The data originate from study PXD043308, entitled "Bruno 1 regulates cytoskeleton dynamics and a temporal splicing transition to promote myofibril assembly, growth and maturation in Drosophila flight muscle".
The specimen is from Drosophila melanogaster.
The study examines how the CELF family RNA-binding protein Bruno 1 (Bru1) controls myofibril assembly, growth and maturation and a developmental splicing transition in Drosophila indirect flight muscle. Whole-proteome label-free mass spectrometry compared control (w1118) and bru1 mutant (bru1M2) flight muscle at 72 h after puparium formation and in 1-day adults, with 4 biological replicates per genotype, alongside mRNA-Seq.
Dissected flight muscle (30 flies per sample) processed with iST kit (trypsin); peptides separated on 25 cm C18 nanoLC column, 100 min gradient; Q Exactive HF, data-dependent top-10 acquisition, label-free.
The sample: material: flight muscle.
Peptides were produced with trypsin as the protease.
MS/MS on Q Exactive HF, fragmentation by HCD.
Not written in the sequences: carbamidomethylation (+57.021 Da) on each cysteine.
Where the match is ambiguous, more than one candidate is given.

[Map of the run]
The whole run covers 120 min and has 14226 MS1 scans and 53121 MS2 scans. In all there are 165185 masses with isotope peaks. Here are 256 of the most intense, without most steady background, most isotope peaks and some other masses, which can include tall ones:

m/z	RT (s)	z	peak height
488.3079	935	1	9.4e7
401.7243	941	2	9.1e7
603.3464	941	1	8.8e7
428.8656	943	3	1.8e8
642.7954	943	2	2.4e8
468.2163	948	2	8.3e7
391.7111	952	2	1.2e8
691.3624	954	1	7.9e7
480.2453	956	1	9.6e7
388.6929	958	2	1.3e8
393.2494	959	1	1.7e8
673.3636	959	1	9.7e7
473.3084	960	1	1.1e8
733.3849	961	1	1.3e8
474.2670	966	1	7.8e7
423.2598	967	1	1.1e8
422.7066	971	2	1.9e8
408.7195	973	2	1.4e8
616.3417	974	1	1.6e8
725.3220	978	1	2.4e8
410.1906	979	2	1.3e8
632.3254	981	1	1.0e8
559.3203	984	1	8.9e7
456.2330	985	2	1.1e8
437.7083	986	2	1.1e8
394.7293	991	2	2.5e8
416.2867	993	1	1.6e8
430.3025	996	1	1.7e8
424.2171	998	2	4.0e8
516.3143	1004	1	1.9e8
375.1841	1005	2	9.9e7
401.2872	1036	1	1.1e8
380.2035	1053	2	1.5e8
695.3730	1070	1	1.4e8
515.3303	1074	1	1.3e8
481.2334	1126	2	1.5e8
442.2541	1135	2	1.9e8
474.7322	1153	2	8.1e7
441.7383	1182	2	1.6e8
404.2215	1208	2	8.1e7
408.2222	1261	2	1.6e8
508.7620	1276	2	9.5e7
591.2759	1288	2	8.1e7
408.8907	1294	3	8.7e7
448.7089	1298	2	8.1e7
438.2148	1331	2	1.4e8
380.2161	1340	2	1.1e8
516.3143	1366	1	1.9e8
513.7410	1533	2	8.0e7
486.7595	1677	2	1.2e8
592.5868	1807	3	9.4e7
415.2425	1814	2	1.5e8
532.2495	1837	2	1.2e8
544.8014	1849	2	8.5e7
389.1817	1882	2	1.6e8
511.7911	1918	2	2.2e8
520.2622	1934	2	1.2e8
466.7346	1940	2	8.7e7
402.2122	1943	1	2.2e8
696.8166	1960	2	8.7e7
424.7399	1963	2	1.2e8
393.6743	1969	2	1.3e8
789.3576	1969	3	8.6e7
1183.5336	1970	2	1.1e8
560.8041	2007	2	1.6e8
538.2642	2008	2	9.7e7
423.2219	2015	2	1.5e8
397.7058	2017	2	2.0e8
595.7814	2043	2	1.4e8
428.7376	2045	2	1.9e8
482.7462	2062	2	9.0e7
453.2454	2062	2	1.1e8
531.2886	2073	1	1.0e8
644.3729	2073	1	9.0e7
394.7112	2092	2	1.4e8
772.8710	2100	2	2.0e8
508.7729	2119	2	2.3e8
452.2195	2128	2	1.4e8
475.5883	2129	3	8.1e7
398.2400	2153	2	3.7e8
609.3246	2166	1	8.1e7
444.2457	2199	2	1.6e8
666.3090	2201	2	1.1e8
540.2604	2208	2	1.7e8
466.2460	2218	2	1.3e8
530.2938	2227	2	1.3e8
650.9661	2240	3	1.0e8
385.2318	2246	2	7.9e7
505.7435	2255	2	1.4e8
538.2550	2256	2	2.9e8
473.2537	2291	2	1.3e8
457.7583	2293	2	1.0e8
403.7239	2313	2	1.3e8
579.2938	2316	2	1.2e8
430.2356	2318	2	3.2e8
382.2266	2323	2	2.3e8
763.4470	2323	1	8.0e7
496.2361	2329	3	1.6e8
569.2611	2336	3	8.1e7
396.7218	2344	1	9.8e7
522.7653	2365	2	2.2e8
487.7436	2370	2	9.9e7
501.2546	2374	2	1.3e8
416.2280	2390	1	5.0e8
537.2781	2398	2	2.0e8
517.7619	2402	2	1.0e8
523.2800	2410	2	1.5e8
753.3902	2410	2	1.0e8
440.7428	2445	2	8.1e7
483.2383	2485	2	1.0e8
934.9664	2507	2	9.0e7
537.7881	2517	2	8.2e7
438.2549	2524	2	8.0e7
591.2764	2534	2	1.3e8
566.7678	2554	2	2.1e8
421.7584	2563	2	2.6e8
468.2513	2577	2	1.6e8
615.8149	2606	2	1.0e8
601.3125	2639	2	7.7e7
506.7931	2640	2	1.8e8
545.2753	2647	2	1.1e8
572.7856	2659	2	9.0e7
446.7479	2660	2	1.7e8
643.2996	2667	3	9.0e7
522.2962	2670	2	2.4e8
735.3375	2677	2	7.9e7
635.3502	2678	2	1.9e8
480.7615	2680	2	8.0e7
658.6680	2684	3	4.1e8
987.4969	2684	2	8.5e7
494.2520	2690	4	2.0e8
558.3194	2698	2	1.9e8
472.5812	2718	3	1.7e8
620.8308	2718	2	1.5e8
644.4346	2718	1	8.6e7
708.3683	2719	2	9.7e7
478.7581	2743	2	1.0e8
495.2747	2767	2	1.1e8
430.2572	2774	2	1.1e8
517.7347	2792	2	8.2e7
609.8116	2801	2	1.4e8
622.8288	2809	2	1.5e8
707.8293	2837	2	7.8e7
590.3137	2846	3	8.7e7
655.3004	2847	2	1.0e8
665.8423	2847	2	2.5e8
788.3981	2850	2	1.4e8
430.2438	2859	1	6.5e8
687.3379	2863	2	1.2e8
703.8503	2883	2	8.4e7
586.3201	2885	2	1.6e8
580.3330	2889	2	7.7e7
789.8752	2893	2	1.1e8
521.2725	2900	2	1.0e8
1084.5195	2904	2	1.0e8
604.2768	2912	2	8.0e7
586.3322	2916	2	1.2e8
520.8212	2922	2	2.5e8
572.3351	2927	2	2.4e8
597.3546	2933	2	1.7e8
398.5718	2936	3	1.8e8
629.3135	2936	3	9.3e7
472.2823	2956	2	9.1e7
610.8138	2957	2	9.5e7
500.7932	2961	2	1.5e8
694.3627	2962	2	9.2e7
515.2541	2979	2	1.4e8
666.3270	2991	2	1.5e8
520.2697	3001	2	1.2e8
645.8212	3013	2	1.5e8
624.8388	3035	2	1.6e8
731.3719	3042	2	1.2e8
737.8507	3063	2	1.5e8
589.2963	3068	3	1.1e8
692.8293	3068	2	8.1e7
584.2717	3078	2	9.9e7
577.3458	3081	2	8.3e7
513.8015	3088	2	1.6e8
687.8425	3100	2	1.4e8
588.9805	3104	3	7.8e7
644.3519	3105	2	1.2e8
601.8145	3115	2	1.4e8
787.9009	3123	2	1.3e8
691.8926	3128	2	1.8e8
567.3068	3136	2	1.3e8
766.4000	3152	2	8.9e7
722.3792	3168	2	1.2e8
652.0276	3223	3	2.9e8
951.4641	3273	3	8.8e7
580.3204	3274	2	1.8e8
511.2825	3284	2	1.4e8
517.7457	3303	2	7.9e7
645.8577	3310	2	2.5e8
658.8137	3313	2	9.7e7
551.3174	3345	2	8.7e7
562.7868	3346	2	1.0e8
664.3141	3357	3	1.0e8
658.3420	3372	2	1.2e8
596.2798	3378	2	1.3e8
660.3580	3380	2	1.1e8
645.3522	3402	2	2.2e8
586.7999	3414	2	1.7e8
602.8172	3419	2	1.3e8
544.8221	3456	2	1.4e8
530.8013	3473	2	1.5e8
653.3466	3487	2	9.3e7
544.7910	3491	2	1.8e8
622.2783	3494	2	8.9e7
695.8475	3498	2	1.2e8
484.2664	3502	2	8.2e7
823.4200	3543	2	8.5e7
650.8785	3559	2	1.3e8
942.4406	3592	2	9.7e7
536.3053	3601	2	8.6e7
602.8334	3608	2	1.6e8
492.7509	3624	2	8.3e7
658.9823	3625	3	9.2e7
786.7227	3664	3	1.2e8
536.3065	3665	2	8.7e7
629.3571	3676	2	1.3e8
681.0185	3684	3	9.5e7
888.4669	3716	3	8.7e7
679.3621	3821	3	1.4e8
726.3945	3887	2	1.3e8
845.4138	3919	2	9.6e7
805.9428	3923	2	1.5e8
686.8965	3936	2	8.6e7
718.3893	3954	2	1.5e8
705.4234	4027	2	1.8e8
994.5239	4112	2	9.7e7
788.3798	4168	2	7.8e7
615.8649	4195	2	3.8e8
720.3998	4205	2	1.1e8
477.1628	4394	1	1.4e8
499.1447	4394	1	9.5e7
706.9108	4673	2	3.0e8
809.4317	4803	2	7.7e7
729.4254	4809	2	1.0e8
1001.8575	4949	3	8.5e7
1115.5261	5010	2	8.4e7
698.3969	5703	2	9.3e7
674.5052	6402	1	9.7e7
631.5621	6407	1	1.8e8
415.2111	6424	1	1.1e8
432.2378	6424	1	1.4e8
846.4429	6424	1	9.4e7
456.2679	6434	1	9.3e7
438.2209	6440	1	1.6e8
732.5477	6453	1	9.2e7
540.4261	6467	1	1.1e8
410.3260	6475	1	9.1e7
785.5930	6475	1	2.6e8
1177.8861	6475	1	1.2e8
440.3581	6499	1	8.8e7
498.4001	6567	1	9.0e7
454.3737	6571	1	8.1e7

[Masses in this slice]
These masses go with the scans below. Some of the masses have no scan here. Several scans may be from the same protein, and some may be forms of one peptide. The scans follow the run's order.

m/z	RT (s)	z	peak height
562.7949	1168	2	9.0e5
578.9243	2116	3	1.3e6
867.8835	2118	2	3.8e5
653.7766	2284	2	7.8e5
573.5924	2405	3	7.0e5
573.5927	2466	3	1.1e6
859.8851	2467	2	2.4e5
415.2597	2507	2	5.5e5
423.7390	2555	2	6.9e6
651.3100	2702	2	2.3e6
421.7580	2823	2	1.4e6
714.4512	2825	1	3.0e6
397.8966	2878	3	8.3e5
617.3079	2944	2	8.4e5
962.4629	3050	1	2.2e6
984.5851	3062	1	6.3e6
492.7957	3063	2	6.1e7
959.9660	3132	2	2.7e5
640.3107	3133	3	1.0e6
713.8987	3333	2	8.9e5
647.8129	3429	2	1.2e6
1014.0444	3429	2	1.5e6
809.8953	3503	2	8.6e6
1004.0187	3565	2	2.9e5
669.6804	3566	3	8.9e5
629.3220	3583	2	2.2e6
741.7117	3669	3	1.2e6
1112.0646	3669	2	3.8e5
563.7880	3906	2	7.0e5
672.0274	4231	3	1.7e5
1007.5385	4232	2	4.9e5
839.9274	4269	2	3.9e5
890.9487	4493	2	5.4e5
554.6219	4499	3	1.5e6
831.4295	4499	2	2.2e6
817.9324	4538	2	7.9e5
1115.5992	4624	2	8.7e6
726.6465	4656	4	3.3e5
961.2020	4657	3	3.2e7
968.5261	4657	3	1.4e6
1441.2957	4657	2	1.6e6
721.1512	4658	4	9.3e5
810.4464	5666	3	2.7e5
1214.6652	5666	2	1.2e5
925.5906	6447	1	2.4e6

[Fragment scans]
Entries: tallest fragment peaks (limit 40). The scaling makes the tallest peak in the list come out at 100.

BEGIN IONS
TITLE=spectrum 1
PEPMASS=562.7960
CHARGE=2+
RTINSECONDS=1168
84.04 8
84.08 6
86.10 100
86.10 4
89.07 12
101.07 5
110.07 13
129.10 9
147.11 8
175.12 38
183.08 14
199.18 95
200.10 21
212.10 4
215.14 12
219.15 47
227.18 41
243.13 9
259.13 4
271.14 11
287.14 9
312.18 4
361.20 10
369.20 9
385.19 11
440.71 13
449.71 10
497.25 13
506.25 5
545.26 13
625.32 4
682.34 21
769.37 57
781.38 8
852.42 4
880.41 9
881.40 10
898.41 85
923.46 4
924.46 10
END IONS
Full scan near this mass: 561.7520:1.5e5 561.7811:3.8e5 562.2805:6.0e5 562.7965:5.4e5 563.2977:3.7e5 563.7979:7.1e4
Fragment annotation: imm(E-H2O) at 84.04 | imm(L/I) at 86.10 | imm(Q) at 101.07 | imm(H) at 110.07 | y1 at 175.12 | a2 at 199.18 | LE-CO internal at 215.14 | b2 at 227.18 | LE internal at 243.13 | y2 at 312.18 | y3 at 369.20 | y7²⁺ at 385.19 | y8-H2O²⁺ at 440.71 | y8²⁺ at 449.71 | y4 at 497.25 | y9²⁺ at 506.25 | y5 at 625.32 | y6 at 682.34 | y7 at 769.37 | y8-H2O at 880.41 | y8-H2O M+1 at 881.40 | y8 at 898.41
Putative peptide: LLESGQQGHR
Posterior probability: 99%

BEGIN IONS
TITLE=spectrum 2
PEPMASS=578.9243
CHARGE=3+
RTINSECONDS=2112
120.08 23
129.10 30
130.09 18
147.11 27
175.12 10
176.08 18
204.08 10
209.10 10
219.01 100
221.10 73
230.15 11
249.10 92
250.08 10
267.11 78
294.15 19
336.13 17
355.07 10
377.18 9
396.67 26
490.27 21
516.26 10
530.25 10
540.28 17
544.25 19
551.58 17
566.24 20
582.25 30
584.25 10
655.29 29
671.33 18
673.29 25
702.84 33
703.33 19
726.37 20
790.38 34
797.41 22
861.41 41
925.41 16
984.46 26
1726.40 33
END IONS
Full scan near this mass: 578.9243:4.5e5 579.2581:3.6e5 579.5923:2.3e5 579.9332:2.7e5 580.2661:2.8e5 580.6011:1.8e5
Fragment annotation: imm(F) at 120.08 | y1-H2O at 129.10 | y1-NH3 at 130.09 | y1 at 147.11 | y2-CH4SO at 230.15 | b2-H2O at 249.10 | b2 at 267.11 | y2 at 294.15 | b3-H2O at 336.13 | y3-CH4SO at 377.18 | b7-H2O²⁺ at 396.67 | y4-CH4SO at 490.27 | b11-H2O²⁺ at 582.25 | b5-H2O at 584.25 | b6-H2O at 655.29 | b6 at 673.29 | y7-CH4SO at 790.38 | y8-CH4SO at 861.41 | y8 at 925.41
Putative peptide: EHSTFAHAGQDLM[Oxidation]M[Oxidation]K
Posterior probability: 90%

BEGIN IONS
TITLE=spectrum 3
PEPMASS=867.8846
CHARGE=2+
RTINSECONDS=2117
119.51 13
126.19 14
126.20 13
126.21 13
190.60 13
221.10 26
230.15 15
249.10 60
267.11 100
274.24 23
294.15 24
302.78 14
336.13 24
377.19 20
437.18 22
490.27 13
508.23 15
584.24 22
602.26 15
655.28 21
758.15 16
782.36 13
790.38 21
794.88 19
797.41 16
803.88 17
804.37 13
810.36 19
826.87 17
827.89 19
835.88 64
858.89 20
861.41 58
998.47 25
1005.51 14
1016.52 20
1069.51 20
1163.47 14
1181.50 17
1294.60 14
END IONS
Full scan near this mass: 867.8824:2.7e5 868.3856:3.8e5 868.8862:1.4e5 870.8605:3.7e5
Fragment annotation: y2-CH4SO at 230.15 | b2-H2O at 249.10 | b2 at 267.11 | y2 at 294.15 | b3-H2O at 336.13 | y3-CH4SO at 377.19 | b4-H2O at 437.18 | y4-CH4SO at 490.27 | b5-H2O at 584.24 | b5 at 602.26 | b6-H2O at 655.28 | a7 at 782.36 | y7-CH4SO at 790.38 | b7 at 810.36 | p-CH4SO²⁺ at 835.88 | p-H2O²⁺ at 858.89 | y8-CH4SO at 861.41 | y9-CH4SO at 998.47 | y10-CH4SO at 1069.51 | b11-H2O at 1163.47 | b11 at 1181.50 | b12 at 1294.60
Putative peptide: EHSTFAHAGQDLM[Oxidation]M[Oxidation]K
Posterior probability: 90%

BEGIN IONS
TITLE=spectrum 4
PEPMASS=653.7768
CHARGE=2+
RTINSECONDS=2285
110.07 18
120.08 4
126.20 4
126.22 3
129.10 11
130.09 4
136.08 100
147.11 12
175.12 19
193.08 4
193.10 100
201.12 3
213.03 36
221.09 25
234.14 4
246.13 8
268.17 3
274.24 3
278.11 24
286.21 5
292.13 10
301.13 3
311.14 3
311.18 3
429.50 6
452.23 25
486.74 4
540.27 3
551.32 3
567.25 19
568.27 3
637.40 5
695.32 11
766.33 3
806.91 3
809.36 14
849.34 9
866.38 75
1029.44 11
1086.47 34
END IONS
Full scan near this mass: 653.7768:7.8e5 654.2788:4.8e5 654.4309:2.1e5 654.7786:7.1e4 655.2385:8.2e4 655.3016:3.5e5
Fragment annotation: imm(Y) at 136.08 | y1 at 175.12 | a2 at 193.10 | b2 at 221.09 | b3 at 278.11 | y3 at 452.23 | y4 at 567.25 | y5 at 695.32 | y6 at 809.36 | y7-NH3 at 849.34 | y7 at 866.38 | y8 at 1029.44 | y9 at 1086.47
Putative peptide: GYGYGNQDYNR
Posterior probability: 99%

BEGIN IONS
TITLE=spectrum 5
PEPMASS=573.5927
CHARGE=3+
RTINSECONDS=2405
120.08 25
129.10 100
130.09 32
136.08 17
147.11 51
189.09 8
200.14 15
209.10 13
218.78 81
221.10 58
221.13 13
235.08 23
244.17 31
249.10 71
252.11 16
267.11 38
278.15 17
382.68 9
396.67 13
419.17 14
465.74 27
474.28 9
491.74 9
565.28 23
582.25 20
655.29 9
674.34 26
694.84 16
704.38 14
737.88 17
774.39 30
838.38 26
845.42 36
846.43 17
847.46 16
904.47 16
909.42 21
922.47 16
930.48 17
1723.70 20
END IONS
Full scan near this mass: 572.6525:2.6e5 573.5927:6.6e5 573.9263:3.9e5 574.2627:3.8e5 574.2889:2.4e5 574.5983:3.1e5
Against scan 2, the neutral mass is about 15.99 Da lighter. Recurring here: that scan's b2 and y1. Shifted by that mass: scan 2's y2 to 278.15, y8 to 909.42.
Fragment annotation: imm(F) at 120.08 | y1-H2O at 129.10 | y1-NH3 at 130.09 | y1 at 147.11 | b2-H2O at 249.10 | b2 at 267.11 | y2 at 278.15 | b7-H2O²⁺ at 396.67 | y4-CH4SO at 474.28 | b11-H2O²⁺ at 582.25 | b6-H2O at 655.29 | y7-CH4SO at 774.39 | y7 at 838.38 | y8-CH4SO at 845.42 | y8 at 909.42
Putative peptide: EHSTFAHAGQDLM[Oxidation]MK
Posterior probability: 85%

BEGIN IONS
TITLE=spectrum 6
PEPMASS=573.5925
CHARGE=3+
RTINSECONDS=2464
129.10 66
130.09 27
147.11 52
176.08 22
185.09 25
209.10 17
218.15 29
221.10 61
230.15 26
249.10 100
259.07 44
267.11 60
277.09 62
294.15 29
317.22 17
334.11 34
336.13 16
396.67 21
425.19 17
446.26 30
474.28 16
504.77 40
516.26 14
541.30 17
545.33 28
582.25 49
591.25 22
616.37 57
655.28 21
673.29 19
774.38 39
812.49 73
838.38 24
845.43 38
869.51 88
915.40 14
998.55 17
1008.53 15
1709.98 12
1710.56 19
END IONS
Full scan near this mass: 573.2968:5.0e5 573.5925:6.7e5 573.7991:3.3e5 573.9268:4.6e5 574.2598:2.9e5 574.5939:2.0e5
Same precursor as scan 5. A modification may sit on another residue here, which would move the fragments between the two sites. The peaks in common include that scan's b2, y1 and y7.
Fragment annotation: y1-H2O at 129.10 | y1-NH3 at 130.09 | y1 at 147.11 | y2-CH4SO at 230.15 | b2-H2O at 249.10 | b2 at 267.11 | y2 at 294.15 | b3-H2O at 336.13 | b7-H2O²⁺ at 396.67 | y3 at 425.19 | y4-CH4SO at 474.28 | b11-H2O²⁺ at 582.25 | b11²⁺ at 591.25 | b6-H2O at 655.28 | b6 at 673.29 | y7-CH4SO at 774.38 | y7 at 838.38
Putative peptide: EHSTFAHAGQDLMM[Oxidation]K
Posterior probability: 95%

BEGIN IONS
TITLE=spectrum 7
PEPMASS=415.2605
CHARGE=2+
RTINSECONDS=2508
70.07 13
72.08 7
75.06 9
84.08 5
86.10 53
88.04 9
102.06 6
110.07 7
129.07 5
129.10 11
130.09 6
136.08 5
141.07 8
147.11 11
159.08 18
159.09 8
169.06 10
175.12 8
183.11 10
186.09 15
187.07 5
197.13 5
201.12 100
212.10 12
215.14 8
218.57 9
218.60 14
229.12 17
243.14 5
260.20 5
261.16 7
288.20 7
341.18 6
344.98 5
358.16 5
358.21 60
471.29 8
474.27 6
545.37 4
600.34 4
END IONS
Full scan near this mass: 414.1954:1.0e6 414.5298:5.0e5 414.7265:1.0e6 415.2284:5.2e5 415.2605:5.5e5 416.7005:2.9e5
Fragment annotation: imm(V) at 72.08 | imm(K-NH3) at 84.08 | imm(L/I) at 86.10 | y1-H2O at 129.10 | y1-NH3 at 130.09 | y1 at 147.11 | b2-NH3 at 169.06 | b2 at 186.09 | y2 at 260.20 | y5 at 545.37
Putative peptide: GQVTALIK
Posterior probability: 99%
Likely also present: DLEIPNK/2 at m/z 414.73, with b2 at 229.12 | y2 at 261.16 | b3 at 358.16 | y3 at 358.21 | y4 at 471.29 | y5 at 600.34

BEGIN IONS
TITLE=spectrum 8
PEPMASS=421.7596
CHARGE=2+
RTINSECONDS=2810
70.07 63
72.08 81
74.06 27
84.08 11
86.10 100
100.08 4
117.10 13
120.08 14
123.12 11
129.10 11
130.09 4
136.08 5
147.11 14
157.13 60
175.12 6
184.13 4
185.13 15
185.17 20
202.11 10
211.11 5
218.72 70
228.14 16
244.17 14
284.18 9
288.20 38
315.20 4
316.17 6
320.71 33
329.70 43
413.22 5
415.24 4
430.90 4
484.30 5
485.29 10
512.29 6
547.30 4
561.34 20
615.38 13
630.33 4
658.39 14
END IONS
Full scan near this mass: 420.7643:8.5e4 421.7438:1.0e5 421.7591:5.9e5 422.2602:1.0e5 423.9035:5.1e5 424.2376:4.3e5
Fragment annotation: imm(V) at 72.08 | imm(L/I) at 86.10 | y1 at 175.12 | b2-NH3 at 211.11 | b2 at 228.14 | y2 at 288.20 | y5 at 615.38
Putative peptide: VQVIDLR
Posterior probability: 25%
Runners-up: ALPPAFVK 10%

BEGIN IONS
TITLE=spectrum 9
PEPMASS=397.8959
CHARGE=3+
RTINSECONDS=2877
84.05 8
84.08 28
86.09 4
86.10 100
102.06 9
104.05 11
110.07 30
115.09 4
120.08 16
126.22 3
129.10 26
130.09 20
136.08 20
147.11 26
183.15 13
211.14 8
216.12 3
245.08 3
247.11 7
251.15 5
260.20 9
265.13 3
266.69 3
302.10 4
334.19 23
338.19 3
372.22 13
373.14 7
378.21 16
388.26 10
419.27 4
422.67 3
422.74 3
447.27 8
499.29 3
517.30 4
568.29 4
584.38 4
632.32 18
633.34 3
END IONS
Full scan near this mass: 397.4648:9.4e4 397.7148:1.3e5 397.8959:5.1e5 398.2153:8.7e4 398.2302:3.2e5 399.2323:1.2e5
Fragment annotation: imm(E-H2O) at 84.05 | imm(K-NH3) at 84.08 | imm(L/I) at 86.10 | imm(E) at 102.06 | imm(H) at 110.07 | y1-H2O at 129.10 | y1-NH3 at 130.09 | y1 at 147.11 | DE internal at 245.08 | HL internal at 251.15 | y2 at 260.20 | DEG internal at 302.10 | b3 at 334.19 | b6²⁺ at 338.19 | DEGA internal at 373.14 | y4 at 388.26 | a4 at 419.27 | b4 at 447.27 | y5-H2O at 499.29 | y5 at 517.30 | y6 at 632.32
Putative peptide: PVHLLDEGALK
Posterior probability: 90%

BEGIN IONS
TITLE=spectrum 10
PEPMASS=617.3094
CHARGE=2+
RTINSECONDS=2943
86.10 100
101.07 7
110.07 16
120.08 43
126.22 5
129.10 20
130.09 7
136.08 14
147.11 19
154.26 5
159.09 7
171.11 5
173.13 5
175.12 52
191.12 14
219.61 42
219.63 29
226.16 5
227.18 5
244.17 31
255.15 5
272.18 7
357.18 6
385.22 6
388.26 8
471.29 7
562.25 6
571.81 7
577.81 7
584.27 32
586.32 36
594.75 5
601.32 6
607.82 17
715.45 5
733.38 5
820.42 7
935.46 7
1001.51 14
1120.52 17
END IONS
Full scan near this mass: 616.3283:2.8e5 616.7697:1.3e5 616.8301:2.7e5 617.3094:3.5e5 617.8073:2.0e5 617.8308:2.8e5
Fragment annotation: imm(L/I) at 86.10 | imm(Q) at 101.07 | imm(F) at 120.08 | y1-H2O at 129.10 | y1-NH3 at 130.09 | y1 at 147.11 | b2 at 171.11 | y2-H2O at 226.16 | y2 at 244.17 | y4 at 471.29 | y5 at 586.32 | y6 at 733.38 | y7 at 820.42 | y10 at 1120.52
Putative peptide: IGDQSFDNLPK
Posterior probability: 99%

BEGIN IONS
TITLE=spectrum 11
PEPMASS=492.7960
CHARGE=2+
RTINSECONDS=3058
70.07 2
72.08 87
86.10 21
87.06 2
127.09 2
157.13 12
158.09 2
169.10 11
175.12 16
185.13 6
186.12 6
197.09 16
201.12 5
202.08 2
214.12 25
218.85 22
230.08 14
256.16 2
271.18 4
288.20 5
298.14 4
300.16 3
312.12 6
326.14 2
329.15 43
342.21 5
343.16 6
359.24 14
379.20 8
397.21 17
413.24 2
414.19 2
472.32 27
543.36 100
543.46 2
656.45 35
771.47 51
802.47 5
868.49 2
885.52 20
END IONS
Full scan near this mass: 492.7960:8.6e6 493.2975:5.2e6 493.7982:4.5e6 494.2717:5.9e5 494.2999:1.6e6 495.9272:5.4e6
Fragment annotation: imm(V) at 72.08 | imm(L/I) at 86.10 | imm(N) at 87.06 | IA-CO internal at 157.13 | y1-NH3 at 158.09 | y1 at 175.12 | IA internal at 185.13 | a2 at 186.12 | b2-NH3 at 197.09 | ND-CO internal at 202.08 | b2 at 214.12 | ND internal at 230.08 | ALA internal at 256.16 | y2-NH3 at 271.18 | y2 at 288.20 | DIA internal at 300.16 | b3-NH3 at 312.12 | b3 at 329.15 | y3-NH3 at 342.21 | NDI internal at 343.16 | y3 at 359.24 | DIAL internal at 413.24 | y4 at 472.32 | y5 at 543.36 | y6 at 656.45 | y7 at 771.47 | y8-NH3 at 868.49 | y8 at 885.52
Putative peptide: VNDIALAIR
Posterior probability: 99%

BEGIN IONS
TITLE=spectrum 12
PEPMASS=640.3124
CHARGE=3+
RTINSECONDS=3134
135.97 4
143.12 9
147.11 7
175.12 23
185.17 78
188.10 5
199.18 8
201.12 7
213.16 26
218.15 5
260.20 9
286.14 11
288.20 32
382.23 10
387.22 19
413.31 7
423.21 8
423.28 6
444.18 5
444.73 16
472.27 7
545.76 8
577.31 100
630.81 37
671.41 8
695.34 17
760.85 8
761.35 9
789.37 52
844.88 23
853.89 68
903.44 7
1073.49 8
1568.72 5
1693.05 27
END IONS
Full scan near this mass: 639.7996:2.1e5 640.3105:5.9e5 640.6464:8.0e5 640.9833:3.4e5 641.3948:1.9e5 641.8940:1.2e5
Fragment annotation: y1 at 175.12 | a2 at 185.17 | IS internal at 201.12 | b2 at 213.16 | VEG internal at 286.14 | y2 at 288.20 | y6²⁺ at 387.22 | y7²⁺ at 444.73 | y9²⁺ at 545.76 | y11²⁺ at 630.81 | y12²⁺ at 695.34 | y13²⁺ at 760.85 | y13²⁺ M+1 at 761.35 | y14²⁺ at 789.37 | y15-H2O²⁺ at 844.88 | y15²⁺ at 853.89 | y9-NH3 at 1073.49
Putative peptide: LVEGMEGISDDERAELR
Posterior probability: 99%

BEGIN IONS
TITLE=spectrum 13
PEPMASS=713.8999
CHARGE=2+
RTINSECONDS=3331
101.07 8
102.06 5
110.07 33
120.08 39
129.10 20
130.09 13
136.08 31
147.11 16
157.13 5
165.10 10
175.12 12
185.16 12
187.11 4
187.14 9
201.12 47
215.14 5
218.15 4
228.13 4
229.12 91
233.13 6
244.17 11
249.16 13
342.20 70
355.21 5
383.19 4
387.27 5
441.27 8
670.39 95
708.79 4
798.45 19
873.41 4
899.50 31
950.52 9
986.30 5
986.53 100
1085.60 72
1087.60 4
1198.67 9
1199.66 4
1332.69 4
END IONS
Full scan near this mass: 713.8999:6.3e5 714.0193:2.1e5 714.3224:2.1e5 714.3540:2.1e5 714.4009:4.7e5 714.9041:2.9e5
Fragment annotation: imm(Q) at 101.07 | imm(E) at 102.06 | y1 at 175.12 | VS internal at 187.11 | a2 at 201.12 | b2 at 229.12 | b3 at 342.20 | PGEV internal at 383.19 | y3 at 387.27 | b4 at 441.27 | y6 at 670.39 | y7 at 798.45 | y8 at 899.50 | y9 at 986.53 | y10 at 1085.60 | y11 at 1198.67
Putative peptide: DLIVSTQPGEVIR
Posterior probability: 99%

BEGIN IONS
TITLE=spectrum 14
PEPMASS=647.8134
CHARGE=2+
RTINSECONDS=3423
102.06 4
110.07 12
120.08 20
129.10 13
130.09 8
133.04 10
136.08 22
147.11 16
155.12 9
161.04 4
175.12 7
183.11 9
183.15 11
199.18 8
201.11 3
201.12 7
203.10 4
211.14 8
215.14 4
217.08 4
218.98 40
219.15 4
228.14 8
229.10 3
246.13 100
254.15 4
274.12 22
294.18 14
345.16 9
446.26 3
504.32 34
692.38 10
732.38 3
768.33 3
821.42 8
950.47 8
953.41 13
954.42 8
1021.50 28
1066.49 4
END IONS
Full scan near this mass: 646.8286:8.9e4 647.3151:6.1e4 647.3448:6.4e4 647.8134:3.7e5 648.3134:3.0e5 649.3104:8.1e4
Fragment annotation: imm(E) at 102.06 | imm(F) at 120.08 | y1-H2O at 129.10 | y1-NH3 at 130.09 | a1 at 133.04 | y1 at 147.11 | PI-CO internal at 183.15 | MP-CO internal at 201.11 | PI internal at 211.14 | MP internal at 229.10 | a2 at 246.13 | b2 at 274.12 | y2 at 294.18 | b3 at 345.16 | y4 at 504.32 | y6 at 692.38 | y7 at 821.42 | y8 at 950.47 | y9 at 1021.50
Putative peptide: CIAEEGMPIFK
Posterior probability: 99%

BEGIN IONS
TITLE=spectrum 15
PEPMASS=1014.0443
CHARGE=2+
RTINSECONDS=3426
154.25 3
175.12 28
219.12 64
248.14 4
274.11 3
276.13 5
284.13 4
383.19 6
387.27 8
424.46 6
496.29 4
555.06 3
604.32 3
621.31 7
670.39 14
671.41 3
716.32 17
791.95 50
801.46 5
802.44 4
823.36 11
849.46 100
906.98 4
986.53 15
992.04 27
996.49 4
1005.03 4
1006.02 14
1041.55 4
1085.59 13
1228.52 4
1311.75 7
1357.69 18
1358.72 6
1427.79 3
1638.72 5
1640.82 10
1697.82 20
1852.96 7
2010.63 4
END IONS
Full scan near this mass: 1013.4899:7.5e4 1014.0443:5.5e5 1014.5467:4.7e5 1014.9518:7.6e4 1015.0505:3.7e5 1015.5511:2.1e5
Compared with scan 13, this peptide measures about 600.29 Da heavier. Shared peaks include that scan's y1, y3, y6, y9 and y10. Moved by the same mass: that scan's b4 to 1041.55 (b9 here).
Fragment annotation: y1 at 175.12 | PGEV internal at 383.19 | y3 at 387.27 | y6 at 670.39 | b6 at 716.32 | y14²⁺ at 791.95 | y15²⁺ at 849.46 | y16²⁺ at 906.98 | y9 at 986.53 | p-H2O²⁺ at 1005.03 | b9 at 1041.55 | y10 at 1085.59 | y12 at 1311.75 | b12 at 1357.69 | b15 at 1640.82 | b17 at 1852.96
Putative peptide: TLDDRDLIVSTQPGEVIR
Posterior probability: 99%

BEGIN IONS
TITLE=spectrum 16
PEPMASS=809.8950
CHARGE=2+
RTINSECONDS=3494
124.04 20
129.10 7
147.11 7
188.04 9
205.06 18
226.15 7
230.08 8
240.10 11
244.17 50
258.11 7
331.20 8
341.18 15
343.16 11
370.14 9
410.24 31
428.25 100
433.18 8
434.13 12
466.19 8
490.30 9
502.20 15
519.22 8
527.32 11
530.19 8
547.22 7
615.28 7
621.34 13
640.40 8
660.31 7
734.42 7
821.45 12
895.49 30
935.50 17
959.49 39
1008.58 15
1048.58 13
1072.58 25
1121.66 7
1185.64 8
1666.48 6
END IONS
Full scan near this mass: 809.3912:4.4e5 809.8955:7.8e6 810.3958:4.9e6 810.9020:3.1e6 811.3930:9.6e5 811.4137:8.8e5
Fragment annotation: y1-H2O at 129.10 | y1 at 147.11 | b2 at 205.06 | y2-H2O at 226.15 | ND internal at 230.08 | y2 at 244.17 | y3 at 331.20 | NDL internal at 343.16 | b4-CH4SO at 370.14 | y4-H2O at 410.24 | y4 at 428.25 | LGM[Oxidation]D internal at 433.18 | b4 at 434.13 | a5 at 519.22 | y5 at 527.32 | b5-NH3 at 530.19 | b5 at 547.22 | y6 at 640.40 | b6 at 660.31 | y9-CH4SO at 895.49 | y9 at 959.49 | y10 at 1072.58 | y11-CH4SO at 1121.66
Putative peptide: GM[Oxidation]NDLLGM[Oxidation]DLVPSPK
Posterior probability: 99%

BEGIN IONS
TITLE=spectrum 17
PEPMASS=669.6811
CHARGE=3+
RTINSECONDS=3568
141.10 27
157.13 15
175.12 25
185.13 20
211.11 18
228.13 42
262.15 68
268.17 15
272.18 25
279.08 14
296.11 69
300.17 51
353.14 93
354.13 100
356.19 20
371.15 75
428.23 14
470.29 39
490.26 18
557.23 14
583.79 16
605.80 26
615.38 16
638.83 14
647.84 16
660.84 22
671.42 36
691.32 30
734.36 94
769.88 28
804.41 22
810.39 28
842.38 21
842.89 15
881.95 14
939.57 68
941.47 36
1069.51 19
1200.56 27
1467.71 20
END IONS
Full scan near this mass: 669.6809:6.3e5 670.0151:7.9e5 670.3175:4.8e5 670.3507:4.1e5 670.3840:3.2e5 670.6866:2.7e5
Fragment annotation: y1 at 175.12 | b2-NH3 at 211.11 | b2 at 228.13 | PGI internal at 268.17 | b3 at 356.19 | y5 at 691.32 | y12²⁺ at 734.36 | y13²⁺ at 769.88 | y6 at 804.41 | y15-NH3²⁺ at 881.95 | y7 at 941.47 | y8 at 1069.51 | y9 at 1200.56 | y12 at 1467.71
Putative peptide: VQQIAPGIMQHIEQVCR
Posterior probability: 99%

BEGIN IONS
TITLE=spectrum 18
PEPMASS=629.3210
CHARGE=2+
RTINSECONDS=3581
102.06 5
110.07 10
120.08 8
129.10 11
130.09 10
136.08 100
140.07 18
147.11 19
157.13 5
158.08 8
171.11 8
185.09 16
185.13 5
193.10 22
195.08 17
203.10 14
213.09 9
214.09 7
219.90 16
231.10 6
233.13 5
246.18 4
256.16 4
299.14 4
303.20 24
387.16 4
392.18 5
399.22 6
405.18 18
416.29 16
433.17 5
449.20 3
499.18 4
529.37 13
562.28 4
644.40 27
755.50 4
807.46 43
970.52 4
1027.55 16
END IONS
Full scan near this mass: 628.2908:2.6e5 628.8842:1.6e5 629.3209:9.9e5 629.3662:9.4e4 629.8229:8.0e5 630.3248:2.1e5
Fragment annotation: a1 at 102.06 | y1-H2O at 129.10 | y1-NH3 at 130.09 | imm(Y) at 136.08 | y1 at 147.11 | LG internal at 171.11 | a2 at 203.10 | b2-H2O at 213.09 | b2 at 231.10 | y2 at 246.18 | y3 at 303.20 | YDI internal at 392.18 | DILG internal at 399.22 | y4 at 416.29 | b4-H2O at 433.17 | GYYD internal at 499.18 | y5 at 529.37 | y6 at 644.40 | y7 at 807.46 | y8 at 970.52 | y9 at 1027.55
Putative peptide: ETGYYDILGVK
Posterior probability: 99%

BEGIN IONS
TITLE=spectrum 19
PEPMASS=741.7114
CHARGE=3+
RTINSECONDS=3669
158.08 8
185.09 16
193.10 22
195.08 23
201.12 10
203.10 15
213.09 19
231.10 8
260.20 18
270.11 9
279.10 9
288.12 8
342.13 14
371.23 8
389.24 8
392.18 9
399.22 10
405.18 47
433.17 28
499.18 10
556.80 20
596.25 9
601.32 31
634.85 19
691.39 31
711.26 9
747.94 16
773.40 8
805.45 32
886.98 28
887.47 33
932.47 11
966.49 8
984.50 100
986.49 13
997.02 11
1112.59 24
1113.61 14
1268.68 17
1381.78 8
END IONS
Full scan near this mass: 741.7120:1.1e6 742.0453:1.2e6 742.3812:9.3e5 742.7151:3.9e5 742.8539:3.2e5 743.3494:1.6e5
Against scan 18, the neutral mass is about 965.48 Da heavier. Shared peaks include that scan's b2. Shifted by that mass: that scan's y1 to 1112.59 (y10 here), y3 to 1268.68 (y12 here), y4 to 1381.78 (y13 here).
Fragment annotation: a2 at 203.10 | b2-H2O at 213.09 | b2 at 231.10 | y2 at 260.20 | b3-H2O at 270.11 | YD internal at 279.10 | b3 at 288.12 | PDE internal at 342.13 | y3-H2O at 371.23 | y3 at 389.24 | YDI internal at 392.18 | DILG internal at 399.22 | b4-H2O at 433.17 | GYYD internal at 499.18 | y10²⁺ at 556.80 | y5 at 601.32 | y12²⁺ at 634.85 | y13²⁺ at 691.39 | b6-H2O at 711.26 | y14²⁺ at 747.94 | y7 at 773.40 | y15²⁺ at 805.45 | y16²⁺ at 886.98 | y16²⁺ M+1 at 887.47 | y9-H2O at 966.49 | y9 at 984.50 | y18²⁺ at 997.02 | y10 at 1112.59 | y12 at 1268.68 | y13 at 1381.78
Putative peptide: ETGYYDILGVKPNATPDELK
Posterior probability: 99%

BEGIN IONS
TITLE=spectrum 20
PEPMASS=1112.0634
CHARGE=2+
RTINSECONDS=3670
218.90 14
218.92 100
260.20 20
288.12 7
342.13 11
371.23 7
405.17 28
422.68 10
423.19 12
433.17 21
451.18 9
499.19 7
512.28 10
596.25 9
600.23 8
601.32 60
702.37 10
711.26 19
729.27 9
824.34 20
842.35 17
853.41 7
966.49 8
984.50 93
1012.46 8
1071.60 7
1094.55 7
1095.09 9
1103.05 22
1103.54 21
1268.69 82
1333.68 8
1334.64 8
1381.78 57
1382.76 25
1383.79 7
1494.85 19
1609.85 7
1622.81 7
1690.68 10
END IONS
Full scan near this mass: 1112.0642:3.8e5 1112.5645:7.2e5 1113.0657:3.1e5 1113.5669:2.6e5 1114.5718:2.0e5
The same neutral mass as scan 19, at another charge and at about the same time. Shared peaks include that scan's b3, y2, y5, y9, y12 and y13.
Fragment annotation: y2 at 260.20 | b3 at 288.12 | PDE internal at 342.13 | y3-H2O at 371.23 | a4 at 423.19 | b4-H2O at 433.17 | b4 at 451.18 | GYYD internal at 499.19 | y5 at 601.32 | y6 at 702.37 | b6-H2O at 711.26 | b6 at 729.27 | b7-H2O at 824.34 | b7 at 842.35 | y9-H2O at 966.49 | y9 at 984.50 | b9 at 1012.46 | p-H2O²⁺ at 1103.05 | p-NH3²⁺ at 1103.54 | y12 at 1268.69 | y13 at 1381.78 | y14 at 1494.85 | y15 at 1609.85 | b15 at 1622.81
Putative peptide: ETGYYDILGVKPNATPDELK
Posterior probability: 99%

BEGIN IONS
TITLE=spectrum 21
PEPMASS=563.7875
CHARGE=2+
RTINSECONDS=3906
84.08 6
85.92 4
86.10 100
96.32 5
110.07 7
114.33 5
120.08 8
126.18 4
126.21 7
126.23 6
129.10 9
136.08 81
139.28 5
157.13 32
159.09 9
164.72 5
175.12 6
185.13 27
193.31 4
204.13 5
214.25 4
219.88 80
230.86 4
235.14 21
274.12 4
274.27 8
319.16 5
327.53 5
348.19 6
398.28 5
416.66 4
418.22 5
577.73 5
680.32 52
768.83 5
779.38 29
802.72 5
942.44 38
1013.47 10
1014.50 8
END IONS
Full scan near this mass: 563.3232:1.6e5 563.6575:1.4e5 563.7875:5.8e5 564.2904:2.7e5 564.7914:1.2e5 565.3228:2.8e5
Fragment annotation: imm(L/I) at 86.10 | imm(F) at 120.08 | imm(Y) at 136.08 | a2 at 157.13 | imm(W) at 159.09 | y1 at 175.12 | b2 at 185.13 | b3 at 348.19 | y3 at 418.22 | y5 at 680.32 | y6 at 779.38 | y7 at 942.44 | y8 at 1013.47
Putative peptide: LAYVDFWGR
Posterior probability: 99%

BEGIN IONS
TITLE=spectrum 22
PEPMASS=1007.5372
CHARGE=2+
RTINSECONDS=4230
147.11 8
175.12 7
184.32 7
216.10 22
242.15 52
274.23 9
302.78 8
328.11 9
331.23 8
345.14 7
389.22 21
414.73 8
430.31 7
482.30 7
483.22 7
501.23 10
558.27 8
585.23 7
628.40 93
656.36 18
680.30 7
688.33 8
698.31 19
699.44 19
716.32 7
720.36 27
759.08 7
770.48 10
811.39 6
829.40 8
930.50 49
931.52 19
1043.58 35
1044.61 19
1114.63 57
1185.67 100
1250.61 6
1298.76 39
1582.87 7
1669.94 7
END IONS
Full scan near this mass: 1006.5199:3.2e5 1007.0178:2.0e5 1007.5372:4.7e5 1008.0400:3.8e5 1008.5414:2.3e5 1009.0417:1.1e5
Fragment annotation: y1 at 147.11 | b2 at 216.10 | b3-NH3 at 328.11 | y3 at 331.23 | b3 at 345.14 | y4 at 430.31 | PTVLA internal at 482.30 | b7-H2O at 585.23 | y6 at 628.40 | b8-H2O at 698.31 | y7 at 699.44 | b8 at 716.32 | y8 at 770.48 | b9-H2O at 811.39 | b9 at 829.40 | y9 at 930.50 | y10 at 1043.58 | y11 at 1114.63 | y12 at 1185.67 | y13 at 1298.76 | y18 at 1669.94
Putative peptide: SQESGGGLIAAICAAPTVLAK
Posterior probability: 99%

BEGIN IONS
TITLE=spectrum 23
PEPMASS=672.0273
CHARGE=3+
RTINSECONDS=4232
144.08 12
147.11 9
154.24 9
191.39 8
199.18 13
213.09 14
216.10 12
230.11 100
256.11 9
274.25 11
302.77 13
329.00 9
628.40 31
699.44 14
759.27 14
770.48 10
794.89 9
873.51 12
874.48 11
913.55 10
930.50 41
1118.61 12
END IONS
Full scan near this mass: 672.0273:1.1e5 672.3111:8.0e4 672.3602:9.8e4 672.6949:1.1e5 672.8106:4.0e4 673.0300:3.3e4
Same neutral mass as scan 22, in a different charge state and at about the same time. Recurring here: that scan's b2, y1, y6, y7, y8 and y9.
Fragment annotation: y1 at 147.11 | b2 at 216.10 | y6 at 628.40 | y7 at 699.44 | y8 at 770.48 | y9 at 930.50
Putative peptide: SQESGGGLIAAICAAPTVLAK
Posterior probability: 90%

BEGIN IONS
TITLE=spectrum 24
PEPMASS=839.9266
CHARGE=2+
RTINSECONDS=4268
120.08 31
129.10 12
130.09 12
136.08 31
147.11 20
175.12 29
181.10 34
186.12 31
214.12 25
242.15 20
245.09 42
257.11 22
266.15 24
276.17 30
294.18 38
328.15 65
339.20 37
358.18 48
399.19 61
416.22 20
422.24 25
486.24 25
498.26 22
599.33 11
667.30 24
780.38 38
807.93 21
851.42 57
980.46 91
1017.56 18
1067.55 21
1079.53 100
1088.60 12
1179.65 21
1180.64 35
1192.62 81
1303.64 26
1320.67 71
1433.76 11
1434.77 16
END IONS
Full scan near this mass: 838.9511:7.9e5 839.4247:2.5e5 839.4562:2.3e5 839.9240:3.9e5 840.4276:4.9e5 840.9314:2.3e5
Fragment annotation: imm(F) at 120.08 | y1 at 175.12 | b2-CH4SO at 181.10 | LQ internal at 242.15 | b2 at 245.09 | b3-CH4SO at 294.18 | PLQ internal at 339.20 | b3 at 358.18 | b4-CH4SO at 422.24 | b4 at 486.24 | y5 at 667.30 | y6 at 780.38 | y7 at 851.42 | y8 at 980.46 | y9 at 1079.53 | y10 at 1192.62 | y11-NH3 at 1303.64 | y11 at 1320.67 | y12 at 1433.76 | y12 M+1 at 1434.77
Putative peptide: M[Oxidation]PLQLVEALCGFQR with an M+1 precursor
Posterior probability: 98%

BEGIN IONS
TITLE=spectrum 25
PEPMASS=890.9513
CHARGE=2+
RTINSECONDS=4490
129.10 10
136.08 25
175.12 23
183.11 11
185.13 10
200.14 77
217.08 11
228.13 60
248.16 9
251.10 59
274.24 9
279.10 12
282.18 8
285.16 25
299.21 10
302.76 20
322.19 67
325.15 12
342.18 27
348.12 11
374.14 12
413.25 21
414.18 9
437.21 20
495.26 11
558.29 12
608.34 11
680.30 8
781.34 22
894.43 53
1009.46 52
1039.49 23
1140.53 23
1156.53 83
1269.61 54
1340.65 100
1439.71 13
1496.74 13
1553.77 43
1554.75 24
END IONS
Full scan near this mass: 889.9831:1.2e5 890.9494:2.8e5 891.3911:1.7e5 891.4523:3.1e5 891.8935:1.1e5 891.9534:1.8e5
Fragment annotation: y1 at 175.12 | AL internal at 185.13 | a2 at 200.14 | b2 at 228.13 | b3 at 285.16 | y2 at 322.19 | b4-NH3 at 325.15 | b4 at 342.18 | y3 at 437.21 | b6-NH3 at 495.26 | b7-NH3 at 608.34 | y5 at 680.30 | y6 at 781.34 | y7 at 894.43 | y8 at 1009.46 | y9 at 1156.53 | y10 at 1269.61 | y11 at 1340.65 | y12 at 1439.71 | y13 at 1496.74 | y14 at 1553.77
Putative peptide: NLGGVALFDLTQDDFR
Posterior probability: 99%

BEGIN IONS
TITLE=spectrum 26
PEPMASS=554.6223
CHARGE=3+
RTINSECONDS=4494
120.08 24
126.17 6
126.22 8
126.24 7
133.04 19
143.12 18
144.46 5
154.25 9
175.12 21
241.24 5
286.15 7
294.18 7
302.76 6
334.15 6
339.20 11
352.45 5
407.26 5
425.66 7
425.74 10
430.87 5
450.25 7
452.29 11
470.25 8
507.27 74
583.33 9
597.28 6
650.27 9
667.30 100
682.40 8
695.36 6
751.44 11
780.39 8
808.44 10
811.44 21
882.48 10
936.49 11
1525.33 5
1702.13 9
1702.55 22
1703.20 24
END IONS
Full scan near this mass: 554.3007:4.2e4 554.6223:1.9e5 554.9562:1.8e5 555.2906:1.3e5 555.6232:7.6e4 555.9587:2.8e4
Fragment annotation: imm(F) at 120.08 | imm(C(cam)) at 133.04 | y1 at 175.12 | y2-NH3 at 286.15 | y5²⁺ at 334.15 | PLQ internal at 339.20 | y3 at 450.25 | PLQL internal at 452.29 | b4 at 470.25 | y4 at 507.27 | b5 at 583.33 | y5-NH3 at 650.27 | y5 at 667.30 | b6 at 682.40 | y6 at 780.39 | b7 at 811.44 | b8 at 882.48
Putative peptide: MPLQLVEALCGFQR
Posterior probability: 99%

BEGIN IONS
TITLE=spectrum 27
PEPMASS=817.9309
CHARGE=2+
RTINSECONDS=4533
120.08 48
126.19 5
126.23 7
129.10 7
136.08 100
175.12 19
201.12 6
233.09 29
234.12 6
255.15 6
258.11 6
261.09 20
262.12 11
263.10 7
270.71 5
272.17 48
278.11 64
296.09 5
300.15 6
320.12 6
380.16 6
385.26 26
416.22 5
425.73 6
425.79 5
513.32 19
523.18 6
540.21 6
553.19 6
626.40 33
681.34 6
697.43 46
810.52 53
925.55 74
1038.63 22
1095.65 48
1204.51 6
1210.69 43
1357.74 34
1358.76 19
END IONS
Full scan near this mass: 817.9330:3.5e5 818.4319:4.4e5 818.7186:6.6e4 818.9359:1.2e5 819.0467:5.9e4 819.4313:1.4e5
Fragment annotation: imm(F) at 120.08 | imm(Y) at 136.08 | y1 at 175.12 | NF-CO internal at 234.12 | y2-NH3 at 255.15 | b2-NH3 at 261.09 | NF internal at 262.12 | FD internal at 263.10 | y2 at 272.17 | b2 at 278.11 | FDG internal at 320.12 | y3 at 385.26 | y4 at 513.32 | b4-NH3 at 523.18 | b4 at 540.21 | y5 at 626.40 | y6 at 697.43 | y7 at 810.52 | y8 at 925.55 | y9 at 1038.63 | y10 at 1095.65 | y11 at 1210.69 | y12 at 1357.74
Putative peptide: YNFDGLDLALQLPR
Posterior probability: 99%

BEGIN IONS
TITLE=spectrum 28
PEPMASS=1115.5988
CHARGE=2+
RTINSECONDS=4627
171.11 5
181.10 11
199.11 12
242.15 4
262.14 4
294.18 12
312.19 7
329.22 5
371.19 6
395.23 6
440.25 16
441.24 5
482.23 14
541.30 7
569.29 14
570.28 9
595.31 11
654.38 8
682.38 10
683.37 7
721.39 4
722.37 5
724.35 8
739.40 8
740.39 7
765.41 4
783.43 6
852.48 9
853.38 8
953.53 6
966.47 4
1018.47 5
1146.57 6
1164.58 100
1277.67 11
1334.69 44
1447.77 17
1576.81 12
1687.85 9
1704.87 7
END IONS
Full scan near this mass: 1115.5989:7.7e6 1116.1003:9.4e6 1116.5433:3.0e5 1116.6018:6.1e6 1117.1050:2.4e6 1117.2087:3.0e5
Fragment annotation: LG internal at 171.11 | TP-H2O internal at 181.10 | TP internal at 199.11 | LQ internal at 242.15 | y2 at 262.14 | b3-H2O at 294.18 | b3 at 312.19 | LQE internal at 371.19 | b4-H2O at 395.23 | PTLQ internal at 440.25 | y4 at 482.23 | PTLQE internal at 569.29 | y5 at 595.31 | b6 at 654.38 | PTLQEL internal at 682.38 | y6 at 724.35 | b7-H2O at 765.41 | b7 at 783.43 | b9 at 953.53 | y8 at 966.47 | y10-H2O at 1146.57 | y10 at 1164.58 | y11 at 1277.67 | y12 at 1334.69 | y13 at 1447.77 | y14 at 1576.81 | y15-NH3 at 1687.85 | y15 at 1704.87
Putative peptide: ITPTLQELGIPTIEELGYDK
Posterior probability: 99%

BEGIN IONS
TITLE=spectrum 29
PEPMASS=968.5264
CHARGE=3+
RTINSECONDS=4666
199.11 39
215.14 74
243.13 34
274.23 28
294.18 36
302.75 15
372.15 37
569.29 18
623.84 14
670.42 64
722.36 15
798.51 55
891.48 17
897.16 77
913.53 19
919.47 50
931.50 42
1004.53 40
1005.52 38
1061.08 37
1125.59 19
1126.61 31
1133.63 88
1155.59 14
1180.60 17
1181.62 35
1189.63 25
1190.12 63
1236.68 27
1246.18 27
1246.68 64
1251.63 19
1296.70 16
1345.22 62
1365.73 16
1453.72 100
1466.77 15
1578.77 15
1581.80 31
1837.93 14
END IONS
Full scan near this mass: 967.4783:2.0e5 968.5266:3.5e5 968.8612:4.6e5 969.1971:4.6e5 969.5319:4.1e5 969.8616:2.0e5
Fragment annotation: TP internal at 199.11 | b2 at 215.14 | EL internal at 243.13 | b3-H2O at 294.18 | y11²⁺ at 623.84 | y6 at 670.42 | y7 at 798.51 | y8 at 913.53 | y16²⁺ at 919.47 | y18²⁺ at 1004.53 | y19²⁺ at 1061.08 | y20²⁺ at 1125.59 | y10 at 1133.63 | y21-H2O²⁺ at 1180.60 | y21²⁺ at 1189.63 | y22²⁺ at 1246.18 | y22²⁺ M+1 at 1246.68 | y23²⁺ at 1296.70 | y24²⁺ at 1345.22 | y16 at 1837.93
Putative peptide: ITPTLQELGIPTIEELGYDKPELALK, carrying a sodium ion in place of a proton (+21.982 Da) at an undetermined site
Posterior probability: 90%

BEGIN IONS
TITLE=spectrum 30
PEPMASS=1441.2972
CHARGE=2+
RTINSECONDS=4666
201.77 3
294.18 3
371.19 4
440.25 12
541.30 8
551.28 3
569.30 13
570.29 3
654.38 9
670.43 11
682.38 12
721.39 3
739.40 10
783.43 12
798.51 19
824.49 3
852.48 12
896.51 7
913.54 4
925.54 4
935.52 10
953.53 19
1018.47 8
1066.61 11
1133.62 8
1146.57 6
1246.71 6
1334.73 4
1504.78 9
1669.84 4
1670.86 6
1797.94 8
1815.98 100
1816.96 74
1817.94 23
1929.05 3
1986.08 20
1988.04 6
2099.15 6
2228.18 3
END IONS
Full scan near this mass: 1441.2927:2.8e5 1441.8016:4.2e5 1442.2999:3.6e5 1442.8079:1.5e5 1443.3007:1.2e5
Against scan 29, this peptide measures about 21.98 Da lighter. The peaks in common include scan 29's y7, y8 and y10. Shifted by that mass: scan 29's y16 to 1815.98.
Fragment annotation: b3-H2O at 294.18 | LQE internal at 371.19 | PTLQ internal at 440.25 | b6 at 654.38 | PTLQEL internal at 682.38 | b7 at 783.43 | y7 at 798.51 | b8 at 896.51 | y8 at 913.54 | a9 at 925.54 | b9-H2O at 935.52 | b9 at 953.53 | b10 at 1066.61 | y10 at 1133.62 | y11 at 1246.71 | y13 at 1504.78 | y16-H2O at 1797.94 | y16 at 1815.98 | y17 at 1929.05 | y18 at 1986.08 | y19 at 2099.15 | y20 at 2228.18
Putative peptide: ITPTLQELGIPTIEELGYDKPELALK
Posterior probability: 90%

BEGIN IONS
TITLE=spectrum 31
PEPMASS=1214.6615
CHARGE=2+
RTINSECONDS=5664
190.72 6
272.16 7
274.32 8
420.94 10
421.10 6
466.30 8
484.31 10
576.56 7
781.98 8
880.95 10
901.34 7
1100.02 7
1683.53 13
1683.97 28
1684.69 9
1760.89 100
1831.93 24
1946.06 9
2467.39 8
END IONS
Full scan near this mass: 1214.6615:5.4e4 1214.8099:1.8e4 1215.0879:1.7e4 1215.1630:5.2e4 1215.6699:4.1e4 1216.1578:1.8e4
Fragment annotation: b3 at 272.16 | b5-H2O at 466.30 | b5 at 484.31 | y16²⁺ at 880.95 | y16 at 1760.89 | y17 at 1831.93
Putative peptide: SALVILAPGAEEMEFIIAADVLR
Posterior probability: 60%

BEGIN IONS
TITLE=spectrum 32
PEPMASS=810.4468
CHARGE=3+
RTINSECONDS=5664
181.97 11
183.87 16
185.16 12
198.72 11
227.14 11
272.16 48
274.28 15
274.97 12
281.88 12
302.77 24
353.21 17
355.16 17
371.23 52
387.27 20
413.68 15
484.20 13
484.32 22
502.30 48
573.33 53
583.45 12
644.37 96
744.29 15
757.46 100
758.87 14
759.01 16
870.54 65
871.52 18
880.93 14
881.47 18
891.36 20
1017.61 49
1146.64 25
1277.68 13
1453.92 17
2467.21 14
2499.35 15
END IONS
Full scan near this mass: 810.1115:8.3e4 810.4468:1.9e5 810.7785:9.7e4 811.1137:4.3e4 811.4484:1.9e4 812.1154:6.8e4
Fragment annotation: b3 at 272.16 | b4-H2O at 353.21 | PGAE internal at 355.16 | b4 at 371.23 | y3 at 387.27 | PGAEE internal at 484.20 | b5 at 484.32 | y4 at 502.30 | y5 at 573.33 | y6 at 644.37 | y7 at 757.46 | y8 at 870.54 | y16²⁺ at 880.93 | y9 at 1017.61 | y10 at 1146.64 | y11 at 1277.68
Putative peptide: SALVILAPGAEEMEFIIAADVLR with an M+1 precursor
Posterior probability: 99%

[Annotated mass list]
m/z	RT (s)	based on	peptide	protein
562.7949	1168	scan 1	LLESGQQGHR	Idgf3
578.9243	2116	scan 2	EHSTFAHAGQDLM[Oxidation]M[Oxidation]K	Droj2
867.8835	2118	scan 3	EHSTFAHAGQDLM[Oxidation]M[Oxidation]K	Droj2
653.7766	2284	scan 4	GYGYGNQDYNR	RH42907p (Q8IGE3)
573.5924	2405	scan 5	EHSTFAHAGQDLM[Oxidation]MK	Droj2
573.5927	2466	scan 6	EHSTFAHAGQDLMM[Oxidation]K	Droj2
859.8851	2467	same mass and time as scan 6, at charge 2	EHSTFAHAGQDLMM[Oxidation]K	Droj2
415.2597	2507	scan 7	GQVTALIK	Idgf3
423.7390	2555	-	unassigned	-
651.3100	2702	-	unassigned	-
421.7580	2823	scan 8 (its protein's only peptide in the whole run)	VQVIDLR (only a guess)	GH04238p (Q9W1H6), if the peptide is right (rests on one peptide)
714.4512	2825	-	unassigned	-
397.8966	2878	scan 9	PVHLLDEGALK	-
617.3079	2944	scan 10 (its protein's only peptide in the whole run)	IGDQSFDNLPK	Crk (rests on one peptide)
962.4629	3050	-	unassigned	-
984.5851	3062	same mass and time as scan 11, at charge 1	VNDIALAIR	COX5A
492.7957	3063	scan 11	VNDIALAIR	COX5A
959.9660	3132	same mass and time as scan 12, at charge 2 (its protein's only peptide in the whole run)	LVEGMEGISDDERAELR	Uncharacterized protein, isoform E (A1Z8I8) (rests on one peptide)
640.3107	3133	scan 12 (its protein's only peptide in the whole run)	LVEGMEGISDDERAELR	Uncharacterized protein, isoform E (A1Z8I8) (rests on one peptide)
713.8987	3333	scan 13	DLIVSTQPGEVIR	Droj2
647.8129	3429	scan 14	CIAEEGMPIFK	Droj2
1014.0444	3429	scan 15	TLDDRDLIVSTQPGEVIR	Droj2
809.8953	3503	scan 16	GM[Oxidation]NDLLGM[Oxidation]DLVPSPK	COX5A
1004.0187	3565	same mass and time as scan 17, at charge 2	VQQIAPGIMQHIEQVCR	Droj2
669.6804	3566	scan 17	VQQIAPGIMQHIEQVCR	Droj2
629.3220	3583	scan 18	ETGYYDILGVK	Droj2
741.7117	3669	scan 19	ETGYYDILGVKPNATPDELK	Droj2
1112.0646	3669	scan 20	ETGYYDILGVKPNATPDELK	Droj2
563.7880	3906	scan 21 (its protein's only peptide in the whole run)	LAYVDFWGR	Tmem186 (rests on one peptide)
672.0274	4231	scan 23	SQESGGGLIAAICAAPTVLAK	dj-1beta
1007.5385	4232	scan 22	SQESGGGLIAAICAAPTVLAK	dj-1beta
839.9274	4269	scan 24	M[Oxidation]PLQLVEALCGFQR with an M+1 precursor	Droj2
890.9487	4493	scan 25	NLGGVALFDLTQDDFR	Idgf3
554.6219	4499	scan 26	MPLQLVEALCGFQR	Droj2
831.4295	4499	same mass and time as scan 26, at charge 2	MPLQLVEALCGFQR	Droj2
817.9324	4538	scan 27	YNFDGLDLALQLPR	Idgf3
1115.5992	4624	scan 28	ITPTLQELGIPTIEELGYDK	COX5A
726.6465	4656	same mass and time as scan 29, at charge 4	ITPTLQELGIPTIEELGYDKPELALK and a sodium ion in place of a proton (+21.982 Da), position not fixed by the fragments	COX5A
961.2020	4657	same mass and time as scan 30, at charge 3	ITPTLQELGIPTIEELGYDKPELALK	COX5A
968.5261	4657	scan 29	ITPTLQELGIPTIEELGYDKPELALK + a sodium ion in place of a proton (+21.982 Da) (site open)	COX5A
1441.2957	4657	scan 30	ITPTLQELGIPTIEELGYDKPELALK	COX5A
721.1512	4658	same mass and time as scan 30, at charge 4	ITPTLQELGIPTIEELGYDKPELALK	COX5A
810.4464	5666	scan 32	SALVILAPGAEEMEFIIAADVLR with an M+1 precursor	dj-1beta
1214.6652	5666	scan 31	SALVILAPGAEEMEFIIAADVLR (uncertain)	dj-1beta, if the peptide is right
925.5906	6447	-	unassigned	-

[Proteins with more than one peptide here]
- Scans 1, 7, 25 and 27: 4 peptides of Chitinase-like protein Idgf3 (Idgf3, Q8MLZ7). These scans cover residues 121-130, 143-156, 192-199 and 407-422 of its 441 residues.
- Scans 2, 3, 5, 6, 13, 14, 15, 17, 18, 19, 20, 24 and 26: 8 peptides of DnaJ-like-2, isoform A (Droj2, Q9VFV9). These scans cover residues 4-23, 168-184, 253-281, 285-302 and 308-318 of its 403 residues.
- Scans 11, 16, 28, 29 and 30: 4 peptides of Cytochrome c oxidase subunit 5A, mitochondrial (COX5A, Q94514). These scans cover residues 61-75, 87-95 and 119-144 of its 149 residues.
- Scans 22, 23 and 32: 2 peptides of Protein dj-1beta (dj-1beta, Q9VA37). These scans cover residues 4-26 and 92-112 of its 187 residues. Scan 31 may belong here too.